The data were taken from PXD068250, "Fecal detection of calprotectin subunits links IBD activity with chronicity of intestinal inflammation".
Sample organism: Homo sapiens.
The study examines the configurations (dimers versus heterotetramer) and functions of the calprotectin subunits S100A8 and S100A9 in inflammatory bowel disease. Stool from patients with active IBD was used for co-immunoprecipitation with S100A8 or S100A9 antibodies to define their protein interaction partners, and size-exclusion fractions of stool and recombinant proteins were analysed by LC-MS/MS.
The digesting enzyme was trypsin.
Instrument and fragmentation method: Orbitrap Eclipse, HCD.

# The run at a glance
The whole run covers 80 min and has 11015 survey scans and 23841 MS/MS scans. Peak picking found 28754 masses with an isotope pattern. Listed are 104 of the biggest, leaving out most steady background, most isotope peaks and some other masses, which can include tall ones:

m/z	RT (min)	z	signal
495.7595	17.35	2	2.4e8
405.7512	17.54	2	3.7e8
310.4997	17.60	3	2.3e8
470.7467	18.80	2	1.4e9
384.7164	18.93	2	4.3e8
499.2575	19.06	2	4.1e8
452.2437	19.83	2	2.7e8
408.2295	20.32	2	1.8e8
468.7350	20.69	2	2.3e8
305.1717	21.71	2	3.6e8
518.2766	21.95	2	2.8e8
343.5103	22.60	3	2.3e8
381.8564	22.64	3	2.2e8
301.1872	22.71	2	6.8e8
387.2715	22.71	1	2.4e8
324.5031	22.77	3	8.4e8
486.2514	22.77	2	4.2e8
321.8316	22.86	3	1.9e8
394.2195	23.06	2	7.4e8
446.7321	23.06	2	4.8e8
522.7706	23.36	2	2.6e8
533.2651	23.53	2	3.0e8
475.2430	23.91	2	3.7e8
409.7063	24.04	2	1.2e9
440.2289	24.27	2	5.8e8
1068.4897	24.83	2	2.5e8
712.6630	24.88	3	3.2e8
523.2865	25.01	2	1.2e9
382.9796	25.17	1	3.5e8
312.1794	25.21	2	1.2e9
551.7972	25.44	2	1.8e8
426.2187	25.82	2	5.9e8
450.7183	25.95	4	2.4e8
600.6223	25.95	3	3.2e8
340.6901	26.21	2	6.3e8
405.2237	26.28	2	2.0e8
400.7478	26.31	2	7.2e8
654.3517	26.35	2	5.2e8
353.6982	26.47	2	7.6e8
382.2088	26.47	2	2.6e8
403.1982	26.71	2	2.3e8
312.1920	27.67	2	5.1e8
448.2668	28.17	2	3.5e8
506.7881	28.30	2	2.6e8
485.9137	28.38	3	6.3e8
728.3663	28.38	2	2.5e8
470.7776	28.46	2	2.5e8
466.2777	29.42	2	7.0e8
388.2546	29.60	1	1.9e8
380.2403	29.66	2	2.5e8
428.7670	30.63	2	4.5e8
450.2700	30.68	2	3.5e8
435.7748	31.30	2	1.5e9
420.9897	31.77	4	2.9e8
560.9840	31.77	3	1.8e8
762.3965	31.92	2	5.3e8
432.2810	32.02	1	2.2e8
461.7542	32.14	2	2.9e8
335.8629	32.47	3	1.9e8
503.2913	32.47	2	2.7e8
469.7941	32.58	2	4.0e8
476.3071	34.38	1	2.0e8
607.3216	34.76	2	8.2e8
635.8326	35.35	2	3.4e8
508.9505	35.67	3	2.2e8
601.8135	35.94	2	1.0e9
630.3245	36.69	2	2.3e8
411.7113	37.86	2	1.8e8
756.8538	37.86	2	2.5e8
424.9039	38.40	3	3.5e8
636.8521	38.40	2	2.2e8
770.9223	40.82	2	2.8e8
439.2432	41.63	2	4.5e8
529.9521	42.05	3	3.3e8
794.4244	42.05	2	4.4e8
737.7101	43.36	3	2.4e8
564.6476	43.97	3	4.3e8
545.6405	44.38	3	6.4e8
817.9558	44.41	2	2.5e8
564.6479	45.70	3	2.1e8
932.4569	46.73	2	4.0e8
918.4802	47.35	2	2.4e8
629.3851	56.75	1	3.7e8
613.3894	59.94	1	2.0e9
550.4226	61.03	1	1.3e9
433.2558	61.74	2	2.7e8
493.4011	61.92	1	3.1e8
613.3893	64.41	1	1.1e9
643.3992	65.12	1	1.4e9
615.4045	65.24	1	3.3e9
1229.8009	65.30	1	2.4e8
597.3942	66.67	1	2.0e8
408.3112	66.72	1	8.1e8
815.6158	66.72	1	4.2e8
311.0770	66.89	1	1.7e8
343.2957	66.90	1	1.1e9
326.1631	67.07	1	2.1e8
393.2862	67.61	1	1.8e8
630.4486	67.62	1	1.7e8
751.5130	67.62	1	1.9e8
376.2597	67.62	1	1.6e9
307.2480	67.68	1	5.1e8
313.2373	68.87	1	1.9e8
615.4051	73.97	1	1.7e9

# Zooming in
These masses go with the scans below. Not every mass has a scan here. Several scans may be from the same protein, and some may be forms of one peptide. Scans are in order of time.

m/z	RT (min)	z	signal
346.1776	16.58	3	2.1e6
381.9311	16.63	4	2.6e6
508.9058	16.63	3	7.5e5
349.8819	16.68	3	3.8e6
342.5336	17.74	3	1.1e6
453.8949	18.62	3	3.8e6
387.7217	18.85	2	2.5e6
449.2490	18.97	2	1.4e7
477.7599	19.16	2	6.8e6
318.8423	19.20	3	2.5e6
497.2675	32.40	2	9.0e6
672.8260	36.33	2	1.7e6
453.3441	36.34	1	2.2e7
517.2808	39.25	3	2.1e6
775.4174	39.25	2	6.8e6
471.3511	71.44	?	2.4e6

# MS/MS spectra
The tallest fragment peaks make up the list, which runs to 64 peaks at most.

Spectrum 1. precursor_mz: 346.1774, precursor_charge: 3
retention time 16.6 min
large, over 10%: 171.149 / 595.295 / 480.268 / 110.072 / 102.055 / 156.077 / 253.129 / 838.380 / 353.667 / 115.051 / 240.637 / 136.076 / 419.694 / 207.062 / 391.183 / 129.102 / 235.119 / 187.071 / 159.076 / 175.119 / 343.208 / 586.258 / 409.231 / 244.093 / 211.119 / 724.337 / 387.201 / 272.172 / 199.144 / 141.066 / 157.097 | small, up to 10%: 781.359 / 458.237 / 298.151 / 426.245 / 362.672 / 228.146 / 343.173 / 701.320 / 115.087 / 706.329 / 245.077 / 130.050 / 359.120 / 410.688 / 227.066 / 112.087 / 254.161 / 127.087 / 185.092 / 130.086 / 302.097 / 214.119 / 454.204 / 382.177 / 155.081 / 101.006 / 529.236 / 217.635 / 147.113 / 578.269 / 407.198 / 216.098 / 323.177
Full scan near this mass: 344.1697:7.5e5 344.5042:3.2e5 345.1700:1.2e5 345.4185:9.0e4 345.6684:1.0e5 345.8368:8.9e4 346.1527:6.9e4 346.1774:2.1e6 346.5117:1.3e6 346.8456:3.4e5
Fragment annotation:
m/z 156.077: y1
m/z 253.129: y2
m/z 409.231: y3
m/z 480.268: y4
m/z 240.637: y4²⁺
m/z 595.295: y5
m/z 298.151: y5²⁺
m/z 724.337: y6
m/z 362.672: y6²⁺
m/z 781.359: y7
m/z 391.183: y7²⁺
m/z 838.380: y8
m/z 419.694: y8²⁺
m/z 199.144: b2
m/z 235.119: y2-H2O
m/z 578.269: y5-NH3
m/z 706.329: y6-H2O
m/z 353.667: y6-H2O²⁺
m/z 382.177: y7-H2O²⁺
m/z 410.688: y8-H2O²⁺
m/z 171.149: a2
m/z 115.051: GG internal
m/z 129.102: VG-CO internal
m/z 157.097: VG internal
m/z 159.076: GE-CO internal
m/z 187.071: GE internal
m/z 214.119: VGG internal
m/z 227.066: ED-H2O internal
m/z 228.146: AR internal
m/z 244.093: GGE internal
m/z 245.077: ED internal
m/z 254.161: RP internal
m/z 302.097: GED internal
m/z 343.173: DAR internal
m/z 359.120: GGED internal
m/z 102.055: imm E
m/z 110.072: imm H
m/z 112.087: imm R-NH3
Possible peptides:
1. VVGGEDARPH (0.99)
Protein: Chymotrypsin-C (CTRC, Q99895)

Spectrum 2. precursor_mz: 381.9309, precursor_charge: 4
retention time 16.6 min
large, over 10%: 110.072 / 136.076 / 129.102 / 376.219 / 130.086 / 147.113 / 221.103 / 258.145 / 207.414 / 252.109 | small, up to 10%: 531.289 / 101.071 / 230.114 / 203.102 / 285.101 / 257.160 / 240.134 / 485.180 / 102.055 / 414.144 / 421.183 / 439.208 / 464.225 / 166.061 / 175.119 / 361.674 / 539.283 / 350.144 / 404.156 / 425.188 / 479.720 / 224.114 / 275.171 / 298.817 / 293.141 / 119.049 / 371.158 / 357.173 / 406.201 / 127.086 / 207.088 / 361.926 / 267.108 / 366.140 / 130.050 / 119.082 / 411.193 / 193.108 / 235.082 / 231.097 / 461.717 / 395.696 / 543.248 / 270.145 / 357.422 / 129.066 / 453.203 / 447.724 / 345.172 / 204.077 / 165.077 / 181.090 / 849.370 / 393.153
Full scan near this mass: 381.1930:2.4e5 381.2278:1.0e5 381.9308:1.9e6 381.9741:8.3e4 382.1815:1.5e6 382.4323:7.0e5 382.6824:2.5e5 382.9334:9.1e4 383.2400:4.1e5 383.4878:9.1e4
Fragment annotation:
m/z 147.113: y1
m/z 275.171: y2
m/z 376.219: y3
m/z 539.283: y4
m/z 270.145: y4²⁺
m/z 395.696: y6²⁺
m/z 464.225: y7²⁺
m/z 345.172: y11⁴⁺
m/z 285.101: b2
m/z 414.144: b3
m/z 485.180: b4
m/z 849.370: b7
m/z 425.188: b7²⁺
m/z 129.102: y1-H2O
m/z 130.086: y1-NH3
m/z 257.160: y2-H2O
m/z 258.145: y2-NH3
m/z 221.103: b2-CH4SO
m/z 350.144: b3-CH4SO
m/z 421.183: b4-CH4SO
m/z 224.114: HN-CO internal
m/z 230.114: TQ internal
m/z 252.109: HN internal
m/z 267.108: HE internal
m/z 101.071: imm Q
m/z 102.055: imm E
m/z 110.072: imm H
m/z 136.076: imm Y
Possible peptides:
1. M(+15.99)HEALHNHYTQK (0.85)
2. MH(+15.99)EALHNHYTQK (0.10)
Too few site-determining ions to place the modification firmly.

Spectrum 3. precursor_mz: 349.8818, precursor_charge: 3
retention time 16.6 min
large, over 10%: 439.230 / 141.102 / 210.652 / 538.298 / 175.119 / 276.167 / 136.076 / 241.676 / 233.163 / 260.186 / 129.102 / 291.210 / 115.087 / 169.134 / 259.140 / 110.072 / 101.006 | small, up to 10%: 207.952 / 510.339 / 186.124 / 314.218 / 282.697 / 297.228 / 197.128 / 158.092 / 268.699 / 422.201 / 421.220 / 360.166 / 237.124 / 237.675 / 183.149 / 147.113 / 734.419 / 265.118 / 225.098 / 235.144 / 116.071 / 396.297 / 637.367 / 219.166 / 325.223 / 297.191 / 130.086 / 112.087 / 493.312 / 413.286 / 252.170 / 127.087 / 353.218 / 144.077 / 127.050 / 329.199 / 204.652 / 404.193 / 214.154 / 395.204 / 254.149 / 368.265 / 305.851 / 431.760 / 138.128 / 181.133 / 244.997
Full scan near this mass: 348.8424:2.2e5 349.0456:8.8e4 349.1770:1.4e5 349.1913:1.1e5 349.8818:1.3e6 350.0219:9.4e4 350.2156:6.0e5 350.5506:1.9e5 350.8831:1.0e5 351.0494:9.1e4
Fragment annotation:
m/z 175.119: y1
m/z 276.167: y2
m/z 439.230: y3
m/z 538.298: y4
m/z 637.367: y5
m/z 734.419: y6
m/z 431.760: y7²⁺
m/z 186.124: b1
m/z 314.218: b2
m/z 510.339: b4
m/z 158.092: y1-NH3
m/z 259.140: y2-NH3
m/z 421.220: y3-H2O
m/z 422.201: y3-NH3
m/z 297.191: b2-NH3
m/z 493.312: b4-NH3
m/z 169.134: PV-CO internal
m/z 197.128: PV internal
m/z 237.124: YT-CO internal
m/z 265.118: YT internal
m/z 325.223: KPV internal
m/z 112.087: imm R-NH3
m/z 136.076: imm Y
Possible peptides:
1. (+57.02)-KKPVVYTR (0.65)
2. K(+57.02)KPVVYTR (0.20)
3. another sequence or form (0.15)
Too few site-determining ions to place the modification firmly.
Protein: Chymotrypsin-C (CTRC, Q99895)

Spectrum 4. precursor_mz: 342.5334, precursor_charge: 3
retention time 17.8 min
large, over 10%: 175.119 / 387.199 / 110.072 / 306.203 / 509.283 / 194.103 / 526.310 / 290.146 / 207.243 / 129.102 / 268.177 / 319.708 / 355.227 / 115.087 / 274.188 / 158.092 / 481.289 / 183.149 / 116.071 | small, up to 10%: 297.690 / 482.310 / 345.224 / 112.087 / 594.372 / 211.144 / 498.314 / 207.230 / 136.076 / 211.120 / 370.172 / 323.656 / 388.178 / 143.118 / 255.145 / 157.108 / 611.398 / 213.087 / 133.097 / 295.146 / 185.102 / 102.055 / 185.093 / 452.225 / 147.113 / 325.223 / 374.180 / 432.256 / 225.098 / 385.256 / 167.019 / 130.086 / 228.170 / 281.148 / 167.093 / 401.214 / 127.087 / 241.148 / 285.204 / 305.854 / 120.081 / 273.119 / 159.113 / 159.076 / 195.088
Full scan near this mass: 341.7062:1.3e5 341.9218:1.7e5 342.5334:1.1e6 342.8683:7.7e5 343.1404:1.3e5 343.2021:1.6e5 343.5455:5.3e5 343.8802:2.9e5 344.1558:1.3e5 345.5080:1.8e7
Fragment annotation:
m/z 175.119: y1
m/z 290.146: y2
m/z 387.199: y3
m/z 194.103: y3²⁺
m/z 285.204: b2
m/z 526.310: b5
m/z 157.108: y1-H2O
m/z 158.092: y1-NH3
m/z 273.119: y2-NH3
m/z 370.172: y3-NH3
m/z 268.177: b2-NH3
m/z 509.283: b5-NH3
m/z 255.145: b5-NH3²⁺
m/z 498.314: a5
m/z 183.149: IP-CO internal
m/z 185.093: PS internal
m/z 211.144: IP internal
m/z 213.087: PD internal
m/z 112.087: imm R-NH3
Possible peptides:
1. KRPSGIPDR (0.99)
Protein: Immunoglobulin lambda variable 1-51 (IGLV1-51, P01701)

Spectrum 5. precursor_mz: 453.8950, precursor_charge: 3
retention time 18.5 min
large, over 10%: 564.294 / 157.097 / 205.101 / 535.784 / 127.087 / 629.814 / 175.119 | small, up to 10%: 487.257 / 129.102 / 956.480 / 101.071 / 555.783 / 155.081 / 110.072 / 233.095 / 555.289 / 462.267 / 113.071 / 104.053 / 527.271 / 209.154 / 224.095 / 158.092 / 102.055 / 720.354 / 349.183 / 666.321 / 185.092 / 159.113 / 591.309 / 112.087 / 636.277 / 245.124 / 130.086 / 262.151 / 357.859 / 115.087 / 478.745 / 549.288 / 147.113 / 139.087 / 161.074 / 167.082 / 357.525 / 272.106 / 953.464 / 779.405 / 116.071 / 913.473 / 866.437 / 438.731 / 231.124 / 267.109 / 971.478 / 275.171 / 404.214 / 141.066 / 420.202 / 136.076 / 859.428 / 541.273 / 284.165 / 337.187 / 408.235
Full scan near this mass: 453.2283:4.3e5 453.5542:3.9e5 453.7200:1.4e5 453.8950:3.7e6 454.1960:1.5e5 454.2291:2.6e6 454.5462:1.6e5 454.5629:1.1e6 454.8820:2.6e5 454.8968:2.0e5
Fragment annotation:
m/z 175.119: y1
m/z 262.151: y2
m/z 349.183: y3
m/z 462.267: y4
m/z 591.309: y5
m/z 720.354: y6
m/z 438.731: y7²⁺
m/z 487.257: y8²⁺
m/z 535.784: y9²⁺
m/z 357.525: y9³⁺
m/z 564.294: y10²⁺
m/z 629.814: y11²⁺
m/z 233.095: b2
m/z 158.092: y1-NH3
m/z 245.124: y2-NH3
m/z 859.428: y7-NH3
m/z 956.480: y8-NH3
m/z 478.745: y8-NH3²⁺
m/z 527.271: y9-NH3²⁺
m/z 555.289: y10-H2O²⁺
m/z 555.783: y10-NH3²⁺
m/z 272.106: b3-H2O
m/z 205.101: a2
m/z 127.087: GP-CO internal
m/z 155.081: GP internal
m/z 408.235: GPPR internal
m/z 102.055: imm E
m/z 104.053: imm M
m/z 112.087: imm R-NH3
m/z 357.859: y9³⁺ M+1
Possible peptides:
1. TMGPPREELSSR (0.99)

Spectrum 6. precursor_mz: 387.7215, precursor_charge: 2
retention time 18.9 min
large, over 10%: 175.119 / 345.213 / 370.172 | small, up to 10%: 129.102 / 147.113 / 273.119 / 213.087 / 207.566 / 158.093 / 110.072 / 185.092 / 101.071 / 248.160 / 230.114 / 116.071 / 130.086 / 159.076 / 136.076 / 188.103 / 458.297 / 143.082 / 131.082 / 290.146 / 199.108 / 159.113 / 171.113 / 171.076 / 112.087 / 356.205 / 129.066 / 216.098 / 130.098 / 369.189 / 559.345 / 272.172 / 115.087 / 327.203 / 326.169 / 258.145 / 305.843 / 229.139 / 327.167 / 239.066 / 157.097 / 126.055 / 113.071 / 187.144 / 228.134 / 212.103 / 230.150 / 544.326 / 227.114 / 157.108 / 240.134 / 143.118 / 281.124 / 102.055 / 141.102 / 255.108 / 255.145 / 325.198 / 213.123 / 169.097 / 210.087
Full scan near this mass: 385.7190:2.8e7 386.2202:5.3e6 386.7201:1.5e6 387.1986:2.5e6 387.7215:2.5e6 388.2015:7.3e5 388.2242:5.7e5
Fragment annotation:
m/z 147.113: y1
m/z 248.160: y2
m/z 345.213: y3
m/z 458.297: y4
m/z 559.345: y5
m/z 216.098: b2
m/z 129.102: y1-H2O
m/z 130.086: y1-NH3
m/z 230.150: y2-H2O
m/z 327.203: y3-H2O
m/z 188.103: a2
Possible peptides:
1. NTTIPTK (0.90)
Protein: Heat shock-related 70 kDa protein 2 (HSPA2, P54652) (or a close relative)

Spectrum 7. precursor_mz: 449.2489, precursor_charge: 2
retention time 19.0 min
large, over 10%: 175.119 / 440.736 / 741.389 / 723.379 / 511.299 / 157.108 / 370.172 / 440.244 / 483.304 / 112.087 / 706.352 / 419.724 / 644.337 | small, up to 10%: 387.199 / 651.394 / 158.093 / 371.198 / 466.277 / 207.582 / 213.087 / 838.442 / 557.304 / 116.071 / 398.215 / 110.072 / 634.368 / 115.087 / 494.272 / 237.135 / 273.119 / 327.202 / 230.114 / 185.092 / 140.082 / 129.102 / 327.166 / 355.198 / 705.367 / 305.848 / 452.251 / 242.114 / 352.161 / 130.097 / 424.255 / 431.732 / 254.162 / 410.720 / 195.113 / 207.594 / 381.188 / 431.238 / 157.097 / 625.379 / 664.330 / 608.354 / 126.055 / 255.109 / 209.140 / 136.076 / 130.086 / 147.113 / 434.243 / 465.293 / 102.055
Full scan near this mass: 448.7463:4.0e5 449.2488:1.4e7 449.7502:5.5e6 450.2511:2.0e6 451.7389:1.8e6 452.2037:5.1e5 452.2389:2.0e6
Compared with scan 4, the neutral mass is about 128.10 Da lighter. The peaks in common include that scan's y1 and y3. Moved by the same mass: scan 4's b5 to 398.215 (b4 here).
Fragment annotation:
m/z 175.119: y1
m/z 387.199: y3
m/z 557.304: y5
m/z 644.337: y6
m/z 741.389: y7
m/z 371.198: y7²⁺
m/z 254.162: b2
m/z 398.215: b4
m/z 511.299: b5
m/z 608.354: b6
m/z 723.379: b7
m/z 157.108: y1-H2O
m/z 158.093: y1-NH3
m/z 273.119: y2-NH3
m/z 370.172: y3-NH3
m/z 237.135: b2-NH3
m/z 381.188: b4-NH3
m/z 494.272: b5-NH3
m/z 705.367: b7-H2O
m/z 706.352: b7-NH3
m/z 483.304: a5
m/z 440.244: prec-H2O²⁺
m/z 440.736: prec-NH3²⁺
m/z 157.097: PS-CO internal
m/z 185.092: PS internal
m/z 213.087: PD internal
m/z 242.114: PSG internal
m/z 355.198: PSGI internal
m/z 452.251: PSGIP internal
m/z 112.087: imm R-NH3
Possible peptides:
1. RPSGIPDR (0.99)
Protein: Immunoglobulin lambda variable 1-51 (IGLV1-51, P01701) (or a close relative)

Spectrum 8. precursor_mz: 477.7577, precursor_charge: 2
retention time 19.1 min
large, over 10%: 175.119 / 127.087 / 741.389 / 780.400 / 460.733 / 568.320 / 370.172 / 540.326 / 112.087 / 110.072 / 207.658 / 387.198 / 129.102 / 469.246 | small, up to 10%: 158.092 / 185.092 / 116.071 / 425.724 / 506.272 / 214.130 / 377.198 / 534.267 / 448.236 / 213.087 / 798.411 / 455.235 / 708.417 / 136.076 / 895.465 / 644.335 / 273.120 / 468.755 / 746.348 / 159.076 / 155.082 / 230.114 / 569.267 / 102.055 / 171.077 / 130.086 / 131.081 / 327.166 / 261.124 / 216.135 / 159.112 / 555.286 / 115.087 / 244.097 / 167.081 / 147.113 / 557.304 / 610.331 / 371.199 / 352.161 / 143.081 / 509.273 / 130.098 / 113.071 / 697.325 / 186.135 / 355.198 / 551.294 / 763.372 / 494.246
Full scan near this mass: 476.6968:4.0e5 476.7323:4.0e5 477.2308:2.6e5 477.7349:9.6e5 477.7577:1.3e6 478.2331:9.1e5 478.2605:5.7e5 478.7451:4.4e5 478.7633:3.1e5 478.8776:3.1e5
Against scan 7, this peptide measures about 57.02 Da heavier. Recurring here: that scan's y1, y3, y5, y6, y7 and y7²⁺. Moved by the same mass: that scan's b4 to 455.235, b5 to 568.320, b7 to 780.400.
Fragment annotation:
m/z 175.119: y1
m/z 387.198: y3
m/z 557.304: y5
m/z 644.335: y6
m/z 741.389: y7
m/z 371.199: y7²⁺
m/z 214.130: b1
m/z 455.235: b4
m/z 568.320: b5
m/z 780.400: b7
m/z 158.092: y1-NH3
m/z 273.120: y2-NH3
m/z 370.172: y3-NH3
m/z 551.294: b5-NH3
m/z 763.372: b7-NH3
m/z 186.135: a1
m/z 540.326: a5
m/z 468.755: prec-H2O²⁺
m/z 469.246: prec-NH3²⁺
m/z 167.081: PS-H2O internal
m/z 185.092: PS internal
m/z 213.087: PD internal
m/z 355.198: PSGI internal
m/z 112.087: imm R-NH3
Possible peptides:
1. (+57.02)-RPSGIPDR (0.85)
2. another sequence or form (0.15)
Protein: Immunoglobulin lambda variable 1-51 (IGLV1-51, P01701) (or a close relative)

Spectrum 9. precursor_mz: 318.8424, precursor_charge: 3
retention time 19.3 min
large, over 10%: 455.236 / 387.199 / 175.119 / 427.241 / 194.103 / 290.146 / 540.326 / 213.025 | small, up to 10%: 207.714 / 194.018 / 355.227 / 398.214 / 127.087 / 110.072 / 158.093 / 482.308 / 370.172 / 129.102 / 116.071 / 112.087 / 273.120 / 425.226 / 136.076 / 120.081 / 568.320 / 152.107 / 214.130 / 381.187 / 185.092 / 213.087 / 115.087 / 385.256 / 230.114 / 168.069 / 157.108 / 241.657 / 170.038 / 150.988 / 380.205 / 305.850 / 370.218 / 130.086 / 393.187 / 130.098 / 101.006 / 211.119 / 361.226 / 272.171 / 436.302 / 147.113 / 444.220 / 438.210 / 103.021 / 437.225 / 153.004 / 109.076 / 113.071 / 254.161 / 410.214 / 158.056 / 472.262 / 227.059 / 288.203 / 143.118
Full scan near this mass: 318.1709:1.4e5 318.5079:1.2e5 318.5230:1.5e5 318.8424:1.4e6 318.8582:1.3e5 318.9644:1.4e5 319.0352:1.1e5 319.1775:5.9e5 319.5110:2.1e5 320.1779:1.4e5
Same neutral mass as scan 8, in a different charge state and at about the same time. Shared peaks include that scan's b1, b4, b5, y1 and y3.
Fragment annotation:
m/z 175.119: y1
m/z 290.146: y2
m/z 387.199: y3
m/z 194.103: y3²⁺
m/z 214.130: b1
m/z 398.214: b3
m/z 455.236: b4
m/z 568.320: b5
m/z 157.108: y1-H2O
m/z 158.093: y1-NH3
m/z 273.120: y2-NH3
m/z 370.172: y3-NH3
m/z 380.205: b3-H2O
m/z 381.187: b3-NH3
m/z 437.225: b4-H2O
m/z 438.210: b4-NH3
m/z 370.218: a3
m/z 427.241: a4
m/z 540.326: a5
m/z 185.092: PS internal
m/z 213.087: PD internal
m/z 112.087: imm R-NH3
Possible peptides:
1. (+57.02)-RPSGIPDR (0.75)
2. another sequence or form (0.25)
Protein: Immunoglobulin lambda variable 1-51 (IGLV1-51, P01701) (or a close relative), if the peptide is right

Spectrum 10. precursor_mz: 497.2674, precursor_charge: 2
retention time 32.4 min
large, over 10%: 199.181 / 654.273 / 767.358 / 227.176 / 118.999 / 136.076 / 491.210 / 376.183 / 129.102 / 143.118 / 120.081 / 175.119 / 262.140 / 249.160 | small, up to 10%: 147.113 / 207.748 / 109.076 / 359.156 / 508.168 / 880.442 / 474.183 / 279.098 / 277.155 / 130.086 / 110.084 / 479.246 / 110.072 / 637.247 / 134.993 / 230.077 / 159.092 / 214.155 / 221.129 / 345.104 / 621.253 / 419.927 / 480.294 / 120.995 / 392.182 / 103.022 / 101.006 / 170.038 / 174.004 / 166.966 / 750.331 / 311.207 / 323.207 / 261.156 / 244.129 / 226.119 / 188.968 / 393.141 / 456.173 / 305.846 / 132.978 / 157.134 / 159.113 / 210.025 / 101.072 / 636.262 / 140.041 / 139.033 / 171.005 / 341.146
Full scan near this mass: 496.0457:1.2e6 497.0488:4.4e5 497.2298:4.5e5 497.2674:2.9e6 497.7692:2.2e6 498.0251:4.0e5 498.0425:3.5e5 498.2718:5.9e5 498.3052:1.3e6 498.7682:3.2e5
Fragment annotation:
m/z 147.113: y1
m/z 262.140: y2
m/z 376.183: y3
m/z 491.210: y4
m/z 654.273: y5
m/z 767.358: y6
m/z 880.442: y7
m/z 227.176: b2
m/z 129.102: y1-H2O
m/z 130.086: y1-NH3
m/z 244.129: y2-H2O
m/z 359.156: y3-NH3
m/z 474.183: y4-NH3
m/z 636.262: y5-H2O
m/z 637.247: y5-NH3
m/z 750.331: y6-NH3
m/z 199.181: a2
m/z 230.077: DN internal
m/z 249.160: IY-CO internal
m/z 277.155: IY internal
m/z 279.098: YD internal
m/z 345.104: DNN(+0.98) internal
m/z 392.182: IYD internal
m/z 393.141: YDN internal
m/z 508.168: YDNN(+0.98) internal
m/z 136.076: imm Y
Possible peptides:
1. LLIYDNN(+0.98)K (0.90)
2. LLIYDN(+0.98)NK (0.05)
Too few site-determining ions to place the modification firmly.
Protein: Immunoglobulin lambda variable 1-51 (IGLV1-51, P01701)

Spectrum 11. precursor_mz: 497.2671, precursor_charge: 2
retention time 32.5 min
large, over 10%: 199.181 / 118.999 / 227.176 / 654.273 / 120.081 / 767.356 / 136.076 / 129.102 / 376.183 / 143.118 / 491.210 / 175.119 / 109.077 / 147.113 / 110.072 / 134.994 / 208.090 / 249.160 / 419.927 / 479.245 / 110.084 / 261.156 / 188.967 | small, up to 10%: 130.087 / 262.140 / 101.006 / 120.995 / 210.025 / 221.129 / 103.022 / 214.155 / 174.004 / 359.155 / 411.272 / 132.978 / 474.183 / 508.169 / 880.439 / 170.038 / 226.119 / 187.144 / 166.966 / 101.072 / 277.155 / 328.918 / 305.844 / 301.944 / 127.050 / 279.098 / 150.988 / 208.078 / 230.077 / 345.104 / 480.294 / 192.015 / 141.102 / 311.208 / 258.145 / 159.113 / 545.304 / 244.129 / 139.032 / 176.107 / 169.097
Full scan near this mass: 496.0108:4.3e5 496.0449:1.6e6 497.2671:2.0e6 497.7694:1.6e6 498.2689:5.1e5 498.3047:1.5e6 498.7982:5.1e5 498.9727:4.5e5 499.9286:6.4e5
Same precursor as scan 10 and at about the same time. The peaks in common include scan 10's b2, y1, y2, y3, y4, y5, y6 and y7.
Fragment annotation:
m/z 147.113: y1
m/z 262.140: y2
m/z 376.183: y3
m/z 491.210: y4
m/z 654.273: y5
m/z 767.356: y6
m/z 880.439: y7
m/z 227.176: b2
m/z 129.102: y1-H2O
m/z 130.087: y1-NH3
m/z 244.129: y2-H2O
m/z 359.155: y3-NH3
m/z 474.183: y4-NH3
m/z 199.181: a2
m/z 345.104: DNN(+0.98) internal
m/z 508.169: YDNN(+0.98) internal
m/z 136.076: imm Y
Possible peptides:
1. LLIYDNN(+0.98)K (0.80)
2. LLIYDN(+0.98)NK (0.20)
Too few site-determining ions to place the modification firmly.
Protein: Immunoglobulin lambda variable 1-51 (IGLV1-51, P01701)

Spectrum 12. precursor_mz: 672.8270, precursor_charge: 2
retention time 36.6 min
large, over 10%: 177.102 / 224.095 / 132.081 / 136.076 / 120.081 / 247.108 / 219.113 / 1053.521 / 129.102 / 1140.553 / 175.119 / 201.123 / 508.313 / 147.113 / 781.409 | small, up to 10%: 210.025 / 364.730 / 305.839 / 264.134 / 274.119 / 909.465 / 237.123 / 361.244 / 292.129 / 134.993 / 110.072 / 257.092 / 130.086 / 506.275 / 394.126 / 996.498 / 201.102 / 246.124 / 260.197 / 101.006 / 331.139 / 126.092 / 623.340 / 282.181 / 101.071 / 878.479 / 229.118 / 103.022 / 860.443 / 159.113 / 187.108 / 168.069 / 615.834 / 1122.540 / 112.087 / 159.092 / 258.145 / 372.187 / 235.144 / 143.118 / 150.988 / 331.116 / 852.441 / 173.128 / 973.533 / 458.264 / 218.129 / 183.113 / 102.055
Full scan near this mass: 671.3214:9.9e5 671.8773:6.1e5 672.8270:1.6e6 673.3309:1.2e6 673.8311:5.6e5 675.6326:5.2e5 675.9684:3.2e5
Fragment annotation:
m/z 147.113: y1
m/z 260.197: y2
m/z 361.244: y3
m/z 508.313: y4
m/z 623.340: y5
m/z 781.409: y7
m/z 852.441: y8
m/z 909.465: y9
m/z 996.498: y10
m/z 1053.521: y11
m/z 1140.553: y12
m/z 292.129: b2
m/z 129.102: y1-H2O
m/z 130.086: y1-NH3
m/z 1122.540: y12-H2O
m/z 274.119: b2-H2O
m/z 331.139: b3-H2O
m/z 177.102: a1
m/z 264.134: a2
m/z 120.081: imm F
Possible peptides:
1. (+57.02)-FSGSGAGTDFTLK (0.85)
2. another sequence or form (0.15)
Protein: Probable non-functional immunoglobulin kappa variable 2D-24 (IGKV2D-24, A0A075B6R9) (or a close relative)

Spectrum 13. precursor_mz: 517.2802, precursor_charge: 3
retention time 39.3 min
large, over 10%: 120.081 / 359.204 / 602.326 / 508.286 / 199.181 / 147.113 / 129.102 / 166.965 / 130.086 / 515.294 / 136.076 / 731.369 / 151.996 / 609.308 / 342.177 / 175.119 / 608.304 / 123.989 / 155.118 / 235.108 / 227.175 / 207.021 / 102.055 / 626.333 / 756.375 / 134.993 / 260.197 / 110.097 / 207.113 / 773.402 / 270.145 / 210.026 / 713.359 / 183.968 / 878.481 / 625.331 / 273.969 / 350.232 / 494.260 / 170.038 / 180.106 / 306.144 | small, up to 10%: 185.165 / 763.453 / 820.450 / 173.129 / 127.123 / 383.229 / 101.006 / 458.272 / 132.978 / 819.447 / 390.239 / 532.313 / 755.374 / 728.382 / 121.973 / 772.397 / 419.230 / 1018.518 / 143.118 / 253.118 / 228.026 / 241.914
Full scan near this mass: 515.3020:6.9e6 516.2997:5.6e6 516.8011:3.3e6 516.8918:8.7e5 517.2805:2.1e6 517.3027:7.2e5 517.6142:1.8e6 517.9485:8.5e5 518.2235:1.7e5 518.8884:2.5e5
Fragment annotation:
m/z 175.119: y1
m/z 359.204: y3
m/z 180.106: y3²⁺
m/z 458.272: y4
m/z 515.294: y5
m/z 602.326: y6
m/z 731.369: y7
m/z 1018.518: y10
m/z 227.175: b2
m/z 390.239: b3
m/z 532.313: b5
m/z 342.177: y3-NH3
m/z 713.359: y7-H2O
m/z 199.181: a2
m/z 306.144: YAA internal
m/z 419.230: IYAA internal
m/z 136.076: imm Y
Possible peptides:
1. LIYAASSLQ(+0.98)SGVPSR (0.99)
Protein: Immunoglobulin kappa variable 1-6 (IGKV1-6, A0A0C4DH72) (or a close relative)

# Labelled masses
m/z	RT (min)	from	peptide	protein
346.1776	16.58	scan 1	VVGGEDARPH	CTRC
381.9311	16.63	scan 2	M(+15.99)HEALHNHYTQK (site uncertain)	-
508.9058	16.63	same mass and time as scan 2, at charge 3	M(+15.99)HEALHNHYTQK (site uncertain)	-
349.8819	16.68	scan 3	(+57.02)-KKPVVYTR (site uncertain)	CTRC
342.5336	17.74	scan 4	KRPSGIPDR	IGLV1-51
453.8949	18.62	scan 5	TMGPPREELSSR	-
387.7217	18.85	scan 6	NTTIPTK	HSPA2 (or a close relative)
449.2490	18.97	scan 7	RPSGIPDR	IGLV1-51 (or a close relative)
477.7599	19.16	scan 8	(+57.02)-RPSGIPDR	IGLV1-51 (or a close relative)
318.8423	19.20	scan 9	(+57.02)-RPSGIPDR (uncertain)	IGLV1-51 (or a close relative), if the peptide is right
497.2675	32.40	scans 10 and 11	LLIYDNN(+0.98)K (site uncertain)	IGLV1-51
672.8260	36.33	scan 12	(+57.02)-FSGSGAGTDFTLK	IGKV2D-24 (or a close relative)
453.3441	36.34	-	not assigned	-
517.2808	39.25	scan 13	LIYAASSLQ(+0.98)SGVPSR	IGKV1-6 (or a close relative)
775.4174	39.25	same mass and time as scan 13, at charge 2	LIYAASSLQ(+0.98)SGVPSR	IGKV1-6 (or a close relative)
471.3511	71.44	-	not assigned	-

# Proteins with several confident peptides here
- Scans 1 and 3: 2 peptides of Chymotrypsin-C (CTRC, Q99895). These scans cover residues 30-39 and 247-254 of its 268 residues.
- Scans 4, 7, 8, 10 and 11: 3 peptides of Immunoglobulin lambda variable 1-51 (IGLV1-51, P01701). These scans cover residues 66-81 of its 117 residues. 1 of the peptides could also come from a close relative. Scan 9 may belong here too.